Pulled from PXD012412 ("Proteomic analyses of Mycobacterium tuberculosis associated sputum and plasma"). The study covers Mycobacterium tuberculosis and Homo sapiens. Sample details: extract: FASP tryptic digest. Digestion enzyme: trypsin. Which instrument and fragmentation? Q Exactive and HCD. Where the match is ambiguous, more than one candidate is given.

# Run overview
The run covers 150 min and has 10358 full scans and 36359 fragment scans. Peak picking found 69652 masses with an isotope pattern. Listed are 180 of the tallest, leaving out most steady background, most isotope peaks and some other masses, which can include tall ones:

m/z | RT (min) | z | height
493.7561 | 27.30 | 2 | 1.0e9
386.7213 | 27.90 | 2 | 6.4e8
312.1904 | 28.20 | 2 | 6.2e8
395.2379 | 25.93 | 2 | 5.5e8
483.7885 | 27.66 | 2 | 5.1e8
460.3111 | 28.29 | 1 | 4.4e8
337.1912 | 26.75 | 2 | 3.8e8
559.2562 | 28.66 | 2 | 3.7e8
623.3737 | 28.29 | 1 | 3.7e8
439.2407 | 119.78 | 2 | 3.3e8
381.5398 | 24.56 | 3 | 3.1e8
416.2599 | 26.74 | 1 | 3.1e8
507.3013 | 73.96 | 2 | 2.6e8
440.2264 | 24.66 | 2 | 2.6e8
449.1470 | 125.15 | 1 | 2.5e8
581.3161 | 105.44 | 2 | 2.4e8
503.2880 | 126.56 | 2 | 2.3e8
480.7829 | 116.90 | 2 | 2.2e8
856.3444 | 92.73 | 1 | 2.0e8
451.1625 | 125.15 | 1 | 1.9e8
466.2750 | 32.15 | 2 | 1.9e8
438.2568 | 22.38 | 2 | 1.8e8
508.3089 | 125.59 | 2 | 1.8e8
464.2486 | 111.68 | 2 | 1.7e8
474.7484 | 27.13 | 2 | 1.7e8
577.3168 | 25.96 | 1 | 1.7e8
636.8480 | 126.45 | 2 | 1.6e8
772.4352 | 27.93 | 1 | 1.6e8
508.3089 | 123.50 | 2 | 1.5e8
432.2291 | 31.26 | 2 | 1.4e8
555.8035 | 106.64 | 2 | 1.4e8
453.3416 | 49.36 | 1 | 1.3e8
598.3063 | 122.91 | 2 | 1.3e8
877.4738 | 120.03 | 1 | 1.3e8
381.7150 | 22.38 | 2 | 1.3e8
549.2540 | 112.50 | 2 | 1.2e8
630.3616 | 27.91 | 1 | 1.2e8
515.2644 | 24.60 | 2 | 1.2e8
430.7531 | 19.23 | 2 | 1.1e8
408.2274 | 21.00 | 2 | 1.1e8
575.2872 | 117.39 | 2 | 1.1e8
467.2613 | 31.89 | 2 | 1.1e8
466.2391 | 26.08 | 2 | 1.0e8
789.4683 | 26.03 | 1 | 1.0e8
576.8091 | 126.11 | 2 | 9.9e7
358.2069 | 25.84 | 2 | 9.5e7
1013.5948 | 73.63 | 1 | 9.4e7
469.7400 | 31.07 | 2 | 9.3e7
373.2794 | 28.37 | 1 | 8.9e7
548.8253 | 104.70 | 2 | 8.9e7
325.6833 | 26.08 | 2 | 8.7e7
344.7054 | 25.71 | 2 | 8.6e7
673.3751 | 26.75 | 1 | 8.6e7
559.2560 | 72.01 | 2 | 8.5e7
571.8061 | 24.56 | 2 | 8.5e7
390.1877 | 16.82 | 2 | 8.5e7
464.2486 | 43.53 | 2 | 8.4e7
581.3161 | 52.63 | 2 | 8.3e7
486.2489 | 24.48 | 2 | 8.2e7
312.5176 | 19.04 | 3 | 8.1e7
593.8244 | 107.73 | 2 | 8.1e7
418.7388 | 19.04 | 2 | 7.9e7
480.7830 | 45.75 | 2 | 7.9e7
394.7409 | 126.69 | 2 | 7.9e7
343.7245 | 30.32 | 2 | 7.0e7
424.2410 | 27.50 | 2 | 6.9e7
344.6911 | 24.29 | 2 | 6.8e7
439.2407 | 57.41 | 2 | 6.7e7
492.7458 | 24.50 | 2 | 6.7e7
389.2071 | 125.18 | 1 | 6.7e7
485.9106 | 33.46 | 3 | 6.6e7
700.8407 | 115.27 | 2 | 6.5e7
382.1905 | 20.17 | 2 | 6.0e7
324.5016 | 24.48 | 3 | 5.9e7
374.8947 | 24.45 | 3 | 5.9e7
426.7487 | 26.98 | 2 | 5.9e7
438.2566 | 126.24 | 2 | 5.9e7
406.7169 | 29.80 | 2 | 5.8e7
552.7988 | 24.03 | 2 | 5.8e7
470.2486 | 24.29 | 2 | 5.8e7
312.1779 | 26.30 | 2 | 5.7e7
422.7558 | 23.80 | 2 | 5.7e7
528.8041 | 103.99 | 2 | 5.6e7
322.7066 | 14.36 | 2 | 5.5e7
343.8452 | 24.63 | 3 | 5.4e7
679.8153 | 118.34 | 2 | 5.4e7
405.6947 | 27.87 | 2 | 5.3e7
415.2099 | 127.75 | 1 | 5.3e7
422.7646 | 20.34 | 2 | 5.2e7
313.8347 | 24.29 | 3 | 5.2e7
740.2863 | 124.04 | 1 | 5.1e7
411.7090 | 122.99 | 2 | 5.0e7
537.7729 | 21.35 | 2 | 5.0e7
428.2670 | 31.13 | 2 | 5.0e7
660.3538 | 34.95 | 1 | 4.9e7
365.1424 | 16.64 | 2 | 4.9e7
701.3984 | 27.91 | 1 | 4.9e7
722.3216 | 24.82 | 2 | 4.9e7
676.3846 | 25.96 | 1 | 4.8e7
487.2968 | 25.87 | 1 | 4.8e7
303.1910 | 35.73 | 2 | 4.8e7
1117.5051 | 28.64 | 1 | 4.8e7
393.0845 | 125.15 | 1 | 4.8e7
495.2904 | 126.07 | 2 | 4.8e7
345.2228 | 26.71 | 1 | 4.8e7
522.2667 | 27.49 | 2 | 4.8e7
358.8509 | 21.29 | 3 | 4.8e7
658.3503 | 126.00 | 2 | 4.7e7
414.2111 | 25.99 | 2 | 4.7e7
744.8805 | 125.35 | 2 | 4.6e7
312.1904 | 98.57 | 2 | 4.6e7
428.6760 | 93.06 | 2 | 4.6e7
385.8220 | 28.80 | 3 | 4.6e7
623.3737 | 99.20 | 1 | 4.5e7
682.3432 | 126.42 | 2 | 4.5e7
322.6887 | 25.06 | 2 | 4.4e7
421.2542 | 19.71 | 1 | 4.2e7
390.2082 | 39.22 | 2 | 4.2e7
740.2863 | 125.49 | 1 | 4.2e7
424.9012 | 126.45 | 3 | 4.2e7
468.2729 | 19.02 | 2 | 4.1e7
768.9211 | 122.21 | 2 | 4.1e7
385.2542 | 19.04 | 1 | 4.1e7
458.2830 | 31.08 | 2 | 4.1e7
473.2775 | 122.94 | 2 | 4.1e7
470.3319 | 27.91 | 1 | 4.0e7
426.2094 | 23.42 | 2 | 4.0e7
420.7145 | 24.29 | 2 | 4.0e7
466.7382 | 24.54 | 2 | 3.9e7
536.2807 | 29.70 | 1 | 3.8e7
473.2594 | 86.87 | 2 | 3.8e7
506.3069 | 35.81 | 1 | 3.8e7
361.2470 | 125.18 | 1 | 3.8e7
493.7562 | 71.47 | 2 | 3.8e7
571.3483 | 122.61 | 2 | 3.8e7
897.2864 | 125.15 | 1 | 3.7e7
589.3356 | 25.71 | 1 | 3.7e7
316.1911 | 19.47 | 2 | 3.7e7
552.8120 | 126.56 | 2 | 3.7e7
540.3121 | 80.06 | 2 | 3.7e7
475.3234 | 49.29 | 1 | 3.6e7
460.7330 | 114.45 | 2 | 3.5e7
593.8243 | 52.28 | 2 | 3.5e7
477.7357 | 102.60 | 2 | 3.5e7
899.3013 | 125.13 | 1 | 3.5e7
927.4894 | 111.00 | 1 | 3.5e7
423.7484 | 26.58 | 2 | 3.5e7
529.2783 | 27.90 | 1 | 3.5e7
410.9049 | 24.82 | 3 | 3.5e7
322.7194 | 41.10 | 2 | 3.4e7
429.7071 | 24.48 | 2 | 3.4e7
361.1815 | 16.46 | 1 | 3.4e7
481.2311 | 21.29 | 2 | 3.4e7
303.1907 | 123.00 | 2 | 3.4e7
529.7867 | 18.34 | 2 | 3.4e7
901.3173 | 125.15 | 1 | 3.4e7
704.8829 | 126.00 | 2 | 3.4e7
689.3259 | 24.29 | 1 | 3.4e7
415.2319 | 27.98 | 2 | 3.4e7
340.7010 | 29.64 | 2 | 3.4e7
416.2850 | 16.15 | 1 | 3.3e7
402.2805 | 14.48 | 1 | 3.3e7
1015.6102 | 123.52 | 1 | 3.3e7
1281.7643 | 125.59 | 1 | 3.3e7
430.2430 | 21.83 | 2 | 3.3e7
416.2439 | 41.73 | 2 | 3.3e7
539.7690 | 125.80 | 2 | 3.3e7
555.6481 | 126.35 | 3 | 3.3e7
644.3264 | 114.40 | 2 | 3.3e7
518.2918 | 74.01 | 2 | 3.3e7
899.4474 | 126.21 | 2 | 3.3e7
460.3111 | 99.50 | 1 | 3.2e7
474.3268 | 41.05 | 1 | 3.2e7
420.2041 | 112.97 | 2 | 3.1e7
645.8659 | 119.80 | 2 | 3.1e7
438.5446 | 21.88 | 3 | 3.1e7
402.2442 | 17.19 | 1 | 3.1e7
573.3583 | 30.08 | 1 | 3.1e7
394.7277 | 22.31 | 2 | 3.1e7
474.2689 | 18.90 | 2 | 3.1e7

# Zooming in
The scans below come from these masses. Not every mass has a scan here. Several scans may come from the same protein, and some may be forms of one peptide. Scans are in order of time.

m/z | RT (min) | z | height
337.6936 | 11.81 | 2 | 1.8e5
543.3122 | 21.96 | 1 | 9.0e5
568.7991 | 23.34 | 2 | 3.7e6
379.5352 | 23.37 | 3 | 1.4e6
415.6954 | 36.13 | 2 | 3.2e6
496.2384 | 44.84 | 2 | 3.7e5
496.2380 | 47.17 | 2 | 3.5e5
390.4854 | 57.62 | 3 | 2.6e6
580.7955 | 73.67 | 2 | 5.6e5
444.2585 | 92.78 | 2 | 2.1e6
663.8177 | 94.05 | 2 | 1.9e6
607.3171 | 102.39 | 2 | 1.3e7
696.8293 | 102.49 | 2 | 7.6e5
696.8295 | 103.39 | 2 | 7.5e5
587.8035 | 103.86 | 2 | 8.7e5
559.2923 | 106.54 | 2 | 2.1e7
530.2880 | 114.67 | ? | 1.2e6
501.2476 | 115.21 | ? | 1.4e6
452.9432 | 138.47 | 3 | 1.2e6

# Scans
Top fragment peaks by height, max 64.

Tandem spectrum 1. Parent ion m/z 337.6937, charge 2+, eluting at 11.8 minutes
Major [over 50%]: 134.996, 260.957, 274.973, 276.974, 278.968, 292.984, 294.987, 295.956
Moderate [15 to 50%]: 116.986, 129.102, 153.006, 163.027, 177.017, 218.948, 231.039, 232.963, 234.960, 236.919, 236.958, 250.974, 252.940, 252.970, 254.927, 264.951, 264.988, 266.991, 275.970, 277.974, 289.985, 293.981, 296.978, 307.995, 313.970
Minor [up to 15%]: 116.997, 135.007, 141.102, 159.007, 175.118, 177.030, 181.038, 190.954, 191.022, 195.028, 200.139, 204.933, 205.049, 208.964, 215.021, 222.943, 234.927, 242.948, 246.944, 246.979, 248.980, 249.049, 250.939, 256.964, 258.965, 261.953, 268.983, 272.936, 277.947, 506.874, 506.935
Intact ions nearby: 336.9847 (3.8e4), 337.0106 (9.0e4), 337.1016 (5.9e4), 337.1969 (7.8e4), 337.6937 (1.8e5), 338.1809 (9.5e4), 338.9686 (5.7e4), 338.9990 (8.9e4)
Peak labels: no ion series assigned
Rank 1: none found

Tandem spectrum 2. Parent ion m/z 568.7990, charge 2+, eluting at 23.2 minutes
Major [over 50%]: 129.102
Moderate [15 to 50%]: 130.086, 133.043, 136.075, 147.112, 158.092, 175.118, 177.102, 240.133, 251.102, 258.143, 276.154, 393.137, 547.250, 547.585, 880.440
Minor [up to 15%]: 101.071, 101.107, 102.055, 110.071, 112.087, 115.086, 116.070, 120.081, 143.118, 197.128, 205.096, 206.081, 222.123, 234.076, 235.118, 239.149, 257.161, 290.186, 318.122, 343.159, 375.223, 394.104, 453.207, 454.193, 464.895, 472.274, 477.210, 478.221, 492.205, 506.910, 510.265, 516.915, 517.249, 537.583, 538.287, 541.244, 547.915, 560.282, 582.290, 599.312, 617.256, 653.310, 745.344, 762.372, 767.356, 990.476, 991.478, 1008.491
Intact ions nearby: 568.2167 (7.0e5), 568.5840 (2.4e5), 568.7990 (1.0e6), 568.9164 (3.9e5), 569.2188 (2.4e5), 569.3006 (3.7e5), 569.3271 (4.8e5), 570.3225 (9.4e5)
Peak labels: 147.112 = y1+, 276.154 = y2+, 375.223 = y3+, 538.287 = y4+, 653.310 = y5+, 767.356 = y6+, 880.440 = y7+, 1008.491 = y8+, 257.161 = b2+, 599.312 = b5+, 762.372 = b6+, 990.476 = b8+, 129.102 = y1-H2O+, 130.086 = y1-NH3+, 258.143 = y2-H2O+, 991.478 = y8-NH3+, 239.149 = b2-H2O+, 240.133 = b2-NH3+, 582.290 = b5-NH3+, 745.344 = b6-NH3+, 101.107 = a1+, 560.282 = prec-NH3++, 343.159 = int. IND, 393.137 = int. NDY, 492.205 = int. NDYV, 101.071 = imm Q, 102.055 = imm E, 136.075 = imm Y
Rank 1: KQINDYVEK
Confidence: 99%
Source protein: Alpha-1-antitrypsin (SERPINA1, P01009)

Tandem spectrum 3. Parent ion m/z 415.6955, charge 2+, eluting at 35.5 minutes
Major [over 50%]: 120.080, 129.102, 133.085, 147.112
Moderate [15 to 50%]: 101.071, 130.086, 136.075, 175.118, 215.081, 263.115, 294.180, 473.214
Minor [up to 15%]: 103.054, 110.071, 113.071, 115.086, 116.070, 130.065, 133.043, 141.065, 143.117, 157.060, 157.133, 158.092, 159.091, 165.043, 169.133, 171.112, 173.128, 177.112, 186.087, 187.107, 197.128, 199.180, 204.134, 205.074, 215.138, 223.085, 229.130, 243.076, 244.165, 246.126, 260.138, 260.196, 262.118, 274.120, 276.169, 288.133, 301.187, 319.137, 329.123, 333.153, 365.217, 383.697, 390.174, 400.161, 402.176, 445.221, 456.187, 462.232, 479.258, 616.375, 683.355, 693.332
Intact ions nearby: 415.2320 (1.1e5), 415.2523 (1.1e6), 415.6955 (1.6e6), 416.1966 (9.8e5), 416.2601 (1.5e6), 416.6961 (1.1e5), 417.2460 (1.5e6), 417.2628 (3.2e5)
Peak labels: 147.112 = y1+, 294.180 = y2+, 365.217 = y3+, 479.258 = y4+, 683.355 = y6+, 129.102 = y1-H2O+, 130.086 = y1-NH3+, 276.169 = y2-H2O+, 462.232 = y4-NH3+, 141.065 = b2-CH4SO+, 288.133 = b3-CH4SO+, 402.176 = b4-CH4SO+, 473.214 = b5-CH4SO+, 383.697 = prec-CH4SO++, 319.137 = int. GFN, 333.153 = int. FNA, 390.174 = int. GFNA, 120.080 = imm F
Rank 1: M[Oxidation]GFNAFK
Confidence: 99%
Source protein: Grancalcin (GCA, P28676)

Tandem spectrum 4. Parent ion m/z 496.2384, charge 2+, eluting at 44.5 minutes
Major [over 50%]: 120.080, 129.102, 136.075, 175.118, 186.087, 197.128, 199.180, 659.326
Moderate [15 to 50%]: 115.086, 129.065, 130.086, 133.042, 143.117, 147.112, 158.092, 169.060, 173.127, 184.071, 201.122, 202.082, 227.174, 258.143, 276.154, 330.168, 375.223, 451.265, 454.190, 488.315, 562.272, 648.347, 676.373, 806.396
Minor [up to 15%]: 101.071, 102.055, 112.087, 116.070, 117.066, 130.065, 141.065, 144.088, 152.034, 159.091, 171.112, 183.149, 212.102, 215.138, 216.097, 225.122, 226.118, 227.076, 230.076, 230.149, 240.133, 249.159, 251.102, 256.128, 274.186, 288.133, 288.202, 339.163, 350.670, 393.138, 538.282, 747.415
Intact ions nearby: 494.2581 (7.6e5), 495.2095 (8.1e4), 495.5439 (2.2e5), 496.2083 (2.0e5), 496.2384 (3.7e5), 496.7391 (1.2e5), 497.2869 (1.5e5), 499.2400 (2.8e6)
Against scan 2, this peptide measures about 145.12 Da lighter. Shared peaks include that scan's y1+, y2+, y3+ and y4+. Moved by the same mass: scan 2's b5+ to 454.190 (b4+ here).
Peak labels: 147.112 = y1+, 276.154 = y2+, 375.223 = y3+, 538.282 = y4+, 339.163 = b3+, 454.190 = b4+, 129.102 = y1-H2O+, 130.086 = y1-NH3+, 258.143 = y2-H2O+, 225.122 = b2-NH3+, 101.071 = a1+, 102.055 = imm E, 136.075 = imm Y
Rank 1: QIN[Ammonia-loss]DYVEK
Confidence: 55%
Also possible: Q[Ammonia-loss]INDYVEK (10%)
Positional isomers that this scan does not fully resolve.
Source protein: Alpha-1-antitrypsin (SERPINA1, P01009), if the peptide is right

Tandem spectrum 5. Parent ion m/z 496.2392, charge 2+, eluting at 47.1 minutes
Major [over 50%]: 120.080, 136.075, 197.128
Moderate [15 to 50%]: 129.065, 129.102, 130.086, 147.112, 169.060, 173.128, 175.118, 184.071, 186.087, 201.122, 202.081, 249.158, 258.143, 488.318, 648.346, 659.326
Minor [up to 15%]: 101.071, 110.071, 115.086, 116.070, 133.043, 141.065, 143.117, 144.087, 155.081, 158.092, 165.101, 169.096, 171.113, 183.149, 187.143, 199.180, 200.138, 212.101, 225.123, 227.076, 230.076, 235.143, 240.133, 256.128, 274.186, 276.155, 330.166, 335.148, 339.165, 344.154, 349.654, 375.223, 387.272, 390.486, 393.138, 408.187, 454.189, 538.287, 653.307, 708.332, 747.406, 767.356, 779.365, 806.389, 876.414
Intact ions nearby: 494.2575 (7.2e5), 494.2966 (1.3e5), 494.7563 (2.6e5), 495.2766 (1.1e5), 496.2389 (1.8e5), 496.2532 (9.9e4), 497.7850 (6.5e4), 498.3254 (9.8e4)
Against scan 2, the neutral mass is about 145.12 Da lighter. Shared peaks include scan 2's y1+, y2+, y3+, y4+, y5+ and y6+. Shifted by that mass: that scan's b5+ to 454.189 (b4+ here).
Peak labels: 147.112 = y1+, 276.155 = y2+, 375.223 = y3+, 538.287 = y4+, 653.307 = y5+, 767.356 = y6+, 225.123 = b2+, 339.165 = b3+, 454.189 = b4+, 129.102 = y1-H2O+, 130.086 = y1-NH3+, 258.143 = y2-H2O+, 197.128 = a2+, 393.138 = int. NDY, 136.075 = imm Y
Rank 1: Q[Ammonia-loss]INDYVEK
Confidence: 60%
Also possible: QIN[Ammonia-loss]DYVEK (10%)
Positional isomers that this scan does not fully resolve.
Source protein: Alpha-1-antitrypsin (SERPINA1, P01009), if the peptide is right

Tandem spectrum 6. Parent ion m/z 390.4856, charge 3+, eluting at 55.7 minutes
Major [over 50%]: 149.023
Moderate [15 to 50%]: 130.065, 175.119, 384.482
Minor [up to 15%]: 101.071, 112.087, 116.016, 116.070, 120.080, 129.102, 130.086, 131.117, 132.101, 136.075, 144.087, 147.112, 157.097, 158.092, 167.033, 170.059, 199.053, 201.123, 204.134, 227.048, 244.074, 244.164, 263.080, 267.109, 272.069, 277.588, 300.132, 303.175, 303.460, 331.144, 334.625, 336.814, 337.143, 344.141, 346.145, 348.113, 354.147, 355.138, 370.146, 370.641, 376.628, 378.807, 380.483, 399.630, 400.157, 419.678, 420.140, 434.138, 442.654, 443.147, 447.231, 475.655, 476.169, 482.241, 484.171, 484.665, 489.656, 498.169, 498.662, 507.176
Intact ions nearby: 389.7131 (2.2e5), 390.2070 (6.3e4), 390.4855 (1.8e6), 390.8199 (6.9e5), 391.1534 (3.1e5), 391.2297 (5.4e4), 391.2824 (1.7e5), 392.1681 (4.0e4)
Peak labels: 175.119 = y1+, 303.175 = y3+, 337.143 = y9+++, 158.092 = y1-NH3+, 384.482 = prec-H2O+++, 112.087 = imm R-NH3
Rank 1: C[Carbamidomethyl]C[Carbamidomethyl]SWSADGAR
Confidence: 60%
Source protein: Apoptotic protease-activating factor 1 (APAF1, O14727), if the peptide is right

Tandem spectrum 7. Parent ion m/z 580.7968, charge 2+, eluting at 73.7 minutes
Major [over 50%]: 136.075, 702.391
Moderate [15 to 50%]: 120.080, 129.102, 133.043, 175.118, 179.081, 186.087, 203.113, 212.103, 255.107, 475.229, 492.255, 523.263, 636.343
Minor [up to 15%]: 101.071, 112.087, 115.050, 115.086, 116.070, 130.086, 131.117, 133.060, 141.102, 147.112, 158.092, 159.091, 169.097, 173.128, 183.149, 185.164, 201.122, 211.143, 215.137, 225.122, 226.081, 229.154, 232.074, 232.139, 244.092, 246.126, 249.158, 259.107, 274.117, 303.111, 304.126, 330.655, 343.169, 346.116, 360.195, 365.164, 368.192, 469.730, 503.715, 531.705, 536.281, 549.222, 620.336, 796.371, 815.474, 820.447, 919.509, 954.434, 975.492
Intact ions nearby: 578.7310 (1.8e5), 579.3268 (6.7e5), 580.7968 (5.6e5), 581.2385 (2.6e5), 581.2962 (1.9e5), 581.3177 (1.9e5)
Peak labels: 175.118 = y1+, 492.255 = y4+, 702.391 = y6+, 815.474 = y7+, 115.050 = b1+, 186.087 = b2+, 346.116 = b3+, 475.229 = y4-NH3+, 158.092 = a2+, 112.087 = imm R-NH3, 133.043 = imm C(cam), 136.075 = imm Y
Rank 1: [Carbamyl]-AAC[Carbamidomethyl]LPLPGYR
Confidence: 85%
Source protein: Plastin-2 (LCP1, P13796)

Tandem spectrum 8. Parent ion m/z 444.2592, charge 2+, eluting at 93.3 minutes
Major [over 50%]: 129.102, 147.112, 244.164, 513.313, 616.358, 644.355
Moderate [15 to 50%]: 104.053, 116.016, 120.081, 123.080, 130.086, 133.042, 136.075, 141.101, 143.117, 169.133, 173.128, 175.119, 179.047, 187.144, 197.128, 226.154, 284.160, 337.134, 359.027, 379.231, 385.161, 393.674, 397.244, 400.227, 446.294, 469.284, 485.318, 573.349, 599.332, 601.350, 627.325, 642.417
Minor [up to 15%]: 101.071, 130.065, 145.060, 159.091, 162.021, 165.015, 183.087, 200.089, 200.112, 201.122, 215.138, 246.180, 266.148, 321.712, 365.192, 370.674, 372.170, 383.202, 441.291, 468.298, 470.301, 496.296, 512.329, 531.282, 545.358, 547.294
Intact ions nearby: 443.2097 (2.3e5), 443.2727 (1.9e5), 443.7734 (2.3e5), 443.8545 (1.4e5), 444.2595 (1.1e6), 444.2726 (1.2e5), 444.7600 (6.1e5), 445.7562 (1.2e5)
Peak labels: 147.112 = y1+, 244.164 = y2+, 200.112 = b1+, 400.227 = b3+, 513.313 = b4+, 644.355 = b5+, 129.102 = y1-H2O+, 130.086 = y1-NH3+, 226.154 = y2-H2O+, 383.202 = b3-NH3+, 627.325 = b5-NH3+, 485.318 = a4+, 616.358 = a5+, 104.053 = imm M
Rank 1: [Carbamyl]-RVTIMPK
Confidence: 85%
Source protein: Histone H3.3 (H3-3A, P84243) (or a close relative)

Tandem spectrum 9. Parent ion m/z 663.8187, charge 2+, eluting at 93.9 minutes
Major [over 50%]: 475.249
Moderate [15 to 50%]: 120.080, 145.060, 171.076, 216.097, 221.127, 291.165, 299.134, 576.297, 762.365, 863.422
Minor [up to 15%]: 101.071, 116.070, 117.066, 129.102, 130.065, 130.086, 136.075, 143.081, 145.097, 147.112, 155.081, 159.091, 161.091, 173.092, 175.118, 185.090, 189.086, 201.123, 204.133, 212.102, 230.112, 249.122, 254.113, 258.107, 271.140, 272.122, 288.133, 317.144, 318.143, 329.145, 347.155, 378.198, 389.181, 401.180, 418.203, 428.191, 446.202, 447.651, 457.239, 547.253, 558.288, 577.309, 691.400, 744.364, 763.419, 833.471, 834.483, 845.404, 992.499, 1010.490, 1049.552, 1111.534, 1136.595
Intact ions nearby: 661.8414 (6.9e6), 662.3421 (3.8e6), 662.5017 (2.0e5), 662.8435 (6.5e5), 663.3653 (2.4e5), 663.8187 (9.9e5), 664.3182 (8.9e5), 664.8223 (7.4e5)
Peak labels: 147.112 = y1+, 204.133 = y2+, 291.165 = y3+, 378.198 = y4+, 475.249 = y5+, 576.297 = y6+, 863.422 = y8+, 1010.490 = y9+, 1111.534 = y10+, 145.060 = b2+, 216.097 = b3+, 317.144 = b4+, 129.102 = y1-H2O+, 130.086 = y1-NH3+, 457.239 = y5-H2O+, 558.288 = y6-H2O+, 744.364 = y7-H2O+, 845.404 = y8-H2O+, 299.134 = b4-H2O+, 446.202 = b5-H2O+, 547.253 = b6-H2O+, 117.066 = a2+, 145.097 = int. AT-CO, 155.081 = int. AT-H2O, 173.092 = int. AT, 185.090 = int. PS, 212.102 = int. GAT-H2O, 221.127 = int. TF-CO, 230.112 = int. GAT, 249.122 = int. TF, 254.113 = int. PSS-H2O, 272.122 = int. PSS, 288.133 = int. TW, 329.145 = int. PSSG, 389.181 = int. TWT, 120.080 = imm F, 159.091 = imm W
Rank 1: SGATFTWTPSSGK
Confidence: 99%
Source protein: Immunoglobulin alpha-2 heavy chain (P0DOX2) (or a close relative)

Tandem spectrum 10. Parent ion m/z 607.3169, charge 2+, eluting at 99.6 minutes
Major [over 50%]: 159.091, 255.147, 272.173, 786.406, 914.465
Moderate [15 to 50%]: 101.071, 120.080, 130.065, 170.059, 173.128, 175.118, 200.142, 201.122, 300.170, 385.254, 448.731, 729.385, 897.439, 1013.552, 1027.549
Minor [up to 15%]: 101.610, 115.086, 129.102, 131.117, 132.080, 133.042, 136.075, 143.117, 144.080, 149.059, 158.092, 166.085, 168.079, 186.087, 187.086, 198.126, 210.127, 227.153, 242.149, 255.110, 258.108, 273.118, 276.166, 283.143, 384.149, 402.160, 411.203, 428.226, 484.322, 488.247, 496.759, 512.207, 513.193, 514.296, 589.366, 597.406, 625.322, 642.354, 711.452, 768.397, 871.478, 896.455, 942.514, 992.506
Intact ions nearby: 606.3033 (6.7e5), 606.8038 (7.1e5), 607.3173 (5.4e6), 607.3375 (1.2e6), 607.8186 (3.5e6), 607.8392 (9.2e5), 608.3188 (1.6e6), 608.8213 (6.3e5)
Peak labels: 175.118 = y1+, 272.173 = y2+, 385.254 = y3+, 514.296 = y4+, 642.354 = y5+, 729.385 = y6+, 786.406 = y7+, 914.465 = y8+, 1027.549 = y9+, 300.170 = b2+, 428.226 = b3+, 158.092 = y1-NH3+, 255.147 = y2-NH3+, 625.322 = y5-NH3+, 768.397 = y7-H2O+, 896.455 = y8-H2O+, 897.439 = y8-NH3+, 448.731 = y8-H2O++, 411.203 = b3-NH3+, 186.087 = int. QG, 242.149 = int. LQ, 255.110 = int. QGS-H2O, 258.108 = int. QE, 273.118 = int. QGS, 402.160 = int. GSQE, 101.071 = imm Q, 159.091 = imm W
Rank 1: WLQGSQELPR
Confidence: 99%
Source protein: Immunoglobulin alpha-2 heavy chain (P0DOX2) (or a close relative)

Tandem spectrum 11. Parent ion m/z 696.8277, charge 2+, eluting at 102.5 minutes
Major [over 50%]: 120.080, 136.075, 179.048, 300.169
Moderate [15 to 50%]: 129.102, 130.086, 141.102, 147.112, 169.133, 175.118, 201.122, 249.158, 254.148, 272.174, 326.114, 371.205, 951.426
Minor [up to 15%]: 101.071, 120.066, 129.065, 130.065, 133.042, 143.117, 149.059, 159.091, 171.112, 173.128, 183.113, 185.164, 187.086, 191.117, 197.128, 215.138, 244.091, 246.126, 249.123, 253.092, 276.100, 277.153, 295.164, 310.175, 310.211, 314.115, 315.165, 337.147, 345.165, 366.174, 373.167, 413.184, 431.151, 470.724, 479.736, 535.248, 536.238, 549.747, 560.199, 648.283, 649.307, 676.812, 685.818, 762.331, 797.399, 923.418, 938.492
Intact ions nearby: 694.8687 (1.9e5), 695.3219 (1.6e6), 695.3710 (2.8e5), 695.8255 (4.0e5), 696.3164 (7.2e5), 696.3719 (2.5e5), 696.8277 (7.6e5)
Peak labels: 295.164 = y2+, 253.092 = b2+, 366.174 = b3+, 951.426 = b9+, 549.747 = b10++, 277.153 = y2-H2O+, 101.071 = imm Q, 120.080 = imm F, 136.075 = imm Y
Rank 1: DHLQQGSANFIY
Confidence: 30%
Source protein: Grancalcin (GCA, P28676), if the peptide is right

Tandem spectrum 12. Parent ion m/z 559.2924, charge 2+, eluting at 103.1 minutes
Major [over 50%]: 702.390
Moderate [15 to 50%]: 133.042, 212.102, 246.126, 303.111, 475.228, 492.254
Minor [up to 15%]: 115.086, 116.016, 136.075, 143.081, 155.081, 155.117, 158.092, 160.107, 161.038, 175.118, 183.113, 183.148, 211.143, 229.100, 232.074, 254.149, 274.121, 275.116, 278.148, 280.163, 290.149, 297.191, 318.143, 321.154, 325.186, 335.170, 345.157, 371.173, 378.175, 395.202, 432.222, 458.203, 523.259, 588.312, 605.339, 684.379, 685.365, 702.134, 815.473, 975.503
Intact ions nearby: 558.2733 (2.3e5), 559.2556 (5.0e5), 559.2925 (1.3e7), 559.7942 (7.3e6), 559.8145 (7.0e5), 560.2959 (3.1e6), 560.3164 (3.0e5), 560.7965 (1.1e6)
Compared with scan 7, the neutral mass is about 43.01 Da lighter. Shared peaks include scan 7's y1+, y4+, y6+ and y7+. Shifted by that mass: that scan's b2+ to 143.081, b3+ to 303.111.
Peak labels: 175.118 = y1+, 395.202 = y3+, 492.254 = y4+, 605.339 = y5+, 702.390 = y6+, 815.473 = y7+, 975.503 = y8+, 143.081 = b2+, 303.111 = b3+, 158.092 = y1-NH3+, 321.154 = y2-NH3+, 378.175 = y3-NH3+, 475.228 = y4-NH3+, 588.312 = y5-NH3+, 685.365 = y6-NH3+, 115.086 = a2+, 275.116 = a3+, 155.081 = int. PG, 183.148 = int. LP-CO, 211.143 = int. LP, 232.074 = int. AC[Carbamidomethyl], 246.126 = int. C[Carbamidomethyl]L-CO, 274.121 = int. C[Carbamidomethyl]L, 318.143 = int. PGY, 345.157 = int. AC[Carbamidomethyl]L, 371.173 = int. C[Carbamidomethyl]LP, 133.042 = imm C(cam), 136.075 = imm Y
Rank 1: AAC[Carbamidomethyl]LPLPGYR
Confidence: 99%
Source protein: Plastin-2 (LCP1, P13796)

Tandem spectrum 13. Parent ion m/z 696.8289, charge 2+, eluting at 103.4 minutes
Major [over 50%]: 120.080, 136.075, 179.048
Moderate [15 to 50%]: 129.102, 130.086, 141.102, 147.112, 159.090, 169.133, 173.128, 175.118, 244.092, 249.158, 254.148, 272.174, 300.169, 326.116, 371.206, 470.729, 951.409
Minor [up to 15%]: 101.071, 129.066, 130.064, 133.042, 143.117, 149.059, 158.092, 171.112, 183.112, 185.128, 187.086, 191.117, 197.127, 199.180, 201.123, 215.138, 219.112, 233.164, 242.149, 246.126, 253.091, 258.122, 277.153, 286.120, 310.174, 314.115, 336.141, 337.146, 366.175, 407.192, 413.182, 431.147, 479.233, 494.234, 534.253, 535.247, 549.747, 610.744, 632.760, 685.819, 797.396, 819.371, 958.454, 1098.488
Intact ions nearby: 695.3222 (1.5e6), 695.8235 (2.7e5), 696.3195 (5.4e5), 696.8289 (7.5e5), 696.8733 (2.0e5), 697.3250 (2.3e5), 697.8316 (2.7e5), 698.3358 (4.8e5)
Peak labels: 253.091 = b2+, 366.175 = b3+, 494.234 = b4+, 1098.488 = b10+, 549.747 = b10++, 277.153 = y2-H2O+, 819.371 = b8-H2O+, 101.071 = imm Q, 120.080 = imm F, 136.075 = imm Y
Rank 1: DHLQQGSANFIY
Confidence: 60%
Source protein: Grancalcin (GCA, P28676), if the peptide is right

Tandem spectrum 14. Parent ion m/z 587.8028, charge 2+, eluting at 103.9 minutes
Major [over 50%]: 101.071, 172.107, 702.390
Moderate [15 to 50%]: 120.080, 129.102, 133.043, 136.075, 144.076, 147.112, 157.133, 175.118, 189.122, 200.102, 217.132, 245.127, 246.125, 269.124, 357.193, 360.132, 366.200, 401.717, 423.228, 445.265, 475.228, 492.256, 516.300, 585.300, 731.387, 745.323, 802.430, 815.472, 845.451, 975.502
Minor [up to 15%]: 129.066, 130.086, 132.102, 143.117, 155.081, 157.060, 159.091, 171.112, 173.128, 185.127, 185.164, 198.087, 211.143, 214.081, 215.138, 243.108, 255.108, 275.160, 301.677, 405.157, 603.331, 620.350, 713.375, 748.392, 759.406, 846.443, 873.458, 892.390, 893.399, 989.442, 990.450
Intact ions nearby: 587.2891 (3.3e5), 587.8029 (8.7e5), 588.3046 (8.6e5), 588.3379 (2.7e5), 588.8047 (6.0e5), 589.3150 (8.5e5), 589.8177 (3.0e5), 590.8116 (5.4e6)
Relative to scan 12, this peptide measures about 57.02 Da heavier. The peaks in common include scan 12's y1+, y4+, y6+, y7+ and y8+. Moved by the same mass: scan 12's b2+ to 200.102, b3+ to 360.132.
Peak labels: 175.118 = y1+, 492.256 = y4+, 702.390 = y6+, 815.472 = y7+, 975.502 = y8+, 129.066 = b1+, 200.102 = b2+, 360.132 = b3+, 475.228 = y4-NH3+, 101.071 = a1+, 172.107 = a2+, 133.043 = imm C(cam), 136.075 = imm Y
Rank 1: [Carbamidomethyl]-AAC[Carbamidomethyl]LPLPGYR
Confidence: 85%
Source protein: Plastin-2 (LCP1, P13796)

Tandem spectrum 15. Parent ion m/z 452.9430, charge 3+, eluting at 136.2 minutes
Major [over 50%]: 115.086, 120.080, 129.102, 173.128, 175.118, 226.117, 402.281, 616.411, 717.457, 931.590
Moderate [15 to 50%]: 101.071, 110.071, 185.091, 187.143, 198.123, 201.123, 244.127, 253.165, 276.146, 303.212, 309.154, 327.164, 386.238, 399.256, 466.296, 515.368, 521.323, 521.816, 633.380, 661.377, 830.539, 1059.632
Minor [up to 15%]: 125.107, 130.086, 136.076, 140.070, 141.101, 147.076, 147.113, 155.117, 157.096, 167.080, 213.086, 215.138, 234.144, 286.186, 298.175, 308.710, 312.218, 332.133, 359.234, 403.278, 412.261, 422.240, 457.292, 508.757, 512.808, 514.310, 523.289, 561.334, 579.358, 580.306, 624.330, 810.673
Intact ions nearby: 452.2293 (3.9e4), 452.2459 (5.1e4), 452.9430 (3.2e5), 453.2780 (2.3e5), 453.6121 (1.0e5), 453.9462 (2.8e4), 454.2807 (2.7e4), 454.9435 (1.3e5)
Peak labels: 175.118 = y1+, 303.212 = y2+, 402.281 = y3+, 515.368 = y4+, 616.411 = y5+, 308.710 = y5++, 717.457 = y6+, 359.234 = y6++, 830.539 = y7+, 931.590 = y8+, 466.296 = y8++, 1059.632 = y9+, 386.238 = y10+++, 201.123 = b2+, 298.175 = b3+, 286.186 = y2-NH3+, 457.292 = y8-H2O++, 521.323 = y9-H2O++, 521.816 = y9-NH3++, 173.128 = a2+, 157.096 = int. SP-CO, 167.080 = int. SP-H2O, 185.091 = int. SP, 187.143 = int. TL-CO, 198.123 = int. PQ-CO, 215.138 = int. TL, 226.117 = int. PQ, 309.154 = int. PQT-H2O, 327.164 = int. PQT, 101.071 = imm Q
Rank 1: LSPQTLTTIVKR
Confidence: 99%
Source protein: Grancalcin (GCA, P28676)

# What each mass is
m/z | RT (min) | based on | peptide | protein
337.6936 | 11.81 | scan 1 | unassigned | -
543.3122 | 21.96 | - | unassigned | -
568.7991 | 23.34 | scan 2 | KQINDYVEK | SERPINA1
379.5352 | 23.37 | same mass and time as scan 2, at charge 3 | KQINDYVEK | SERPINA1
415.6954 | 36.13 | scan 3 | M[Oxidation]GFNAFK | GCA
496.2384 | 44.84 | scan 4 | QIN[Ammonia-loss]DYVEK (uncertain) | SERPINA1, if the peptide is right
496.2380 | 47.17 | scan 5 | Q[Ammonia-loss]INDYVEK (uncertain) | SERPINA1, if the peptide is right
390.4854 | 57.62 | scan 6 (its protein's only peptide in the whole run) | C[Carbamidomethyl]C[Carbamidomethyl]SWSADGAR (uncertain) | APAF1, if the peptide is right (rests on one peptide)
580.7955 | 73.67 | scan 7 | [Carbamyl]-AAC[Carbamidomethyl]LPLPGYR | LCP1
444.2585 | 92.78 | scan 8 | [Carbamyl]-RVTIMPK | H3-3A (or a close relative)
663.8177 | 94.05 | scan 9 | SGATFTWTPSSGK | Immunoglobulin alpha-2 heavy chain (P0DOX2) (or a close relative)
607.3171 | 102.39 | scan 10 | WLQGSQELPR | Immunoglobulin alpha-2 heavy chain (P0DOX2) (or a close relative)
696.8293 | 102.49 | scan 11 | DHLQQGSANFIY (only a guess) | GCA, if the peptide is right
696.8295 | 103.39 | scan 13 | DHLQQGSANFIY (uncertain) | GCA, if the peptide is right
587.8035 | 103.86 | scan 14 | [Carbamidomethyl]-AAC[Carbamidomethyl]LPLPGYR | LCP1
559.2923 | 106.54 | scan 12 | AAC[Carbamidomethyl]LPLPGYR | LCP1
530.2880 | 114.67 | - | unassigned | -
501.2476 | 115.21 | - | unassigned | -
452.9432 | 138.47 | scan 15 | LSPQTLTTIVKR | GCA

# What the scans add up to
- Scans 3 and 15: 2 peptides of Grancalcin (GCA, P28676). These scans cover residues 109-115 and 155-166 of its 217 residues. Scans 11 and 13 may belong here too.
- Scans 9 and 10: 2 peptides of Immunoglobulin alpha-2 heavy chain (P0DOX2). These scans cover residues 258-270 and 366-375 of its 455 residues. Each could also come from a close relative.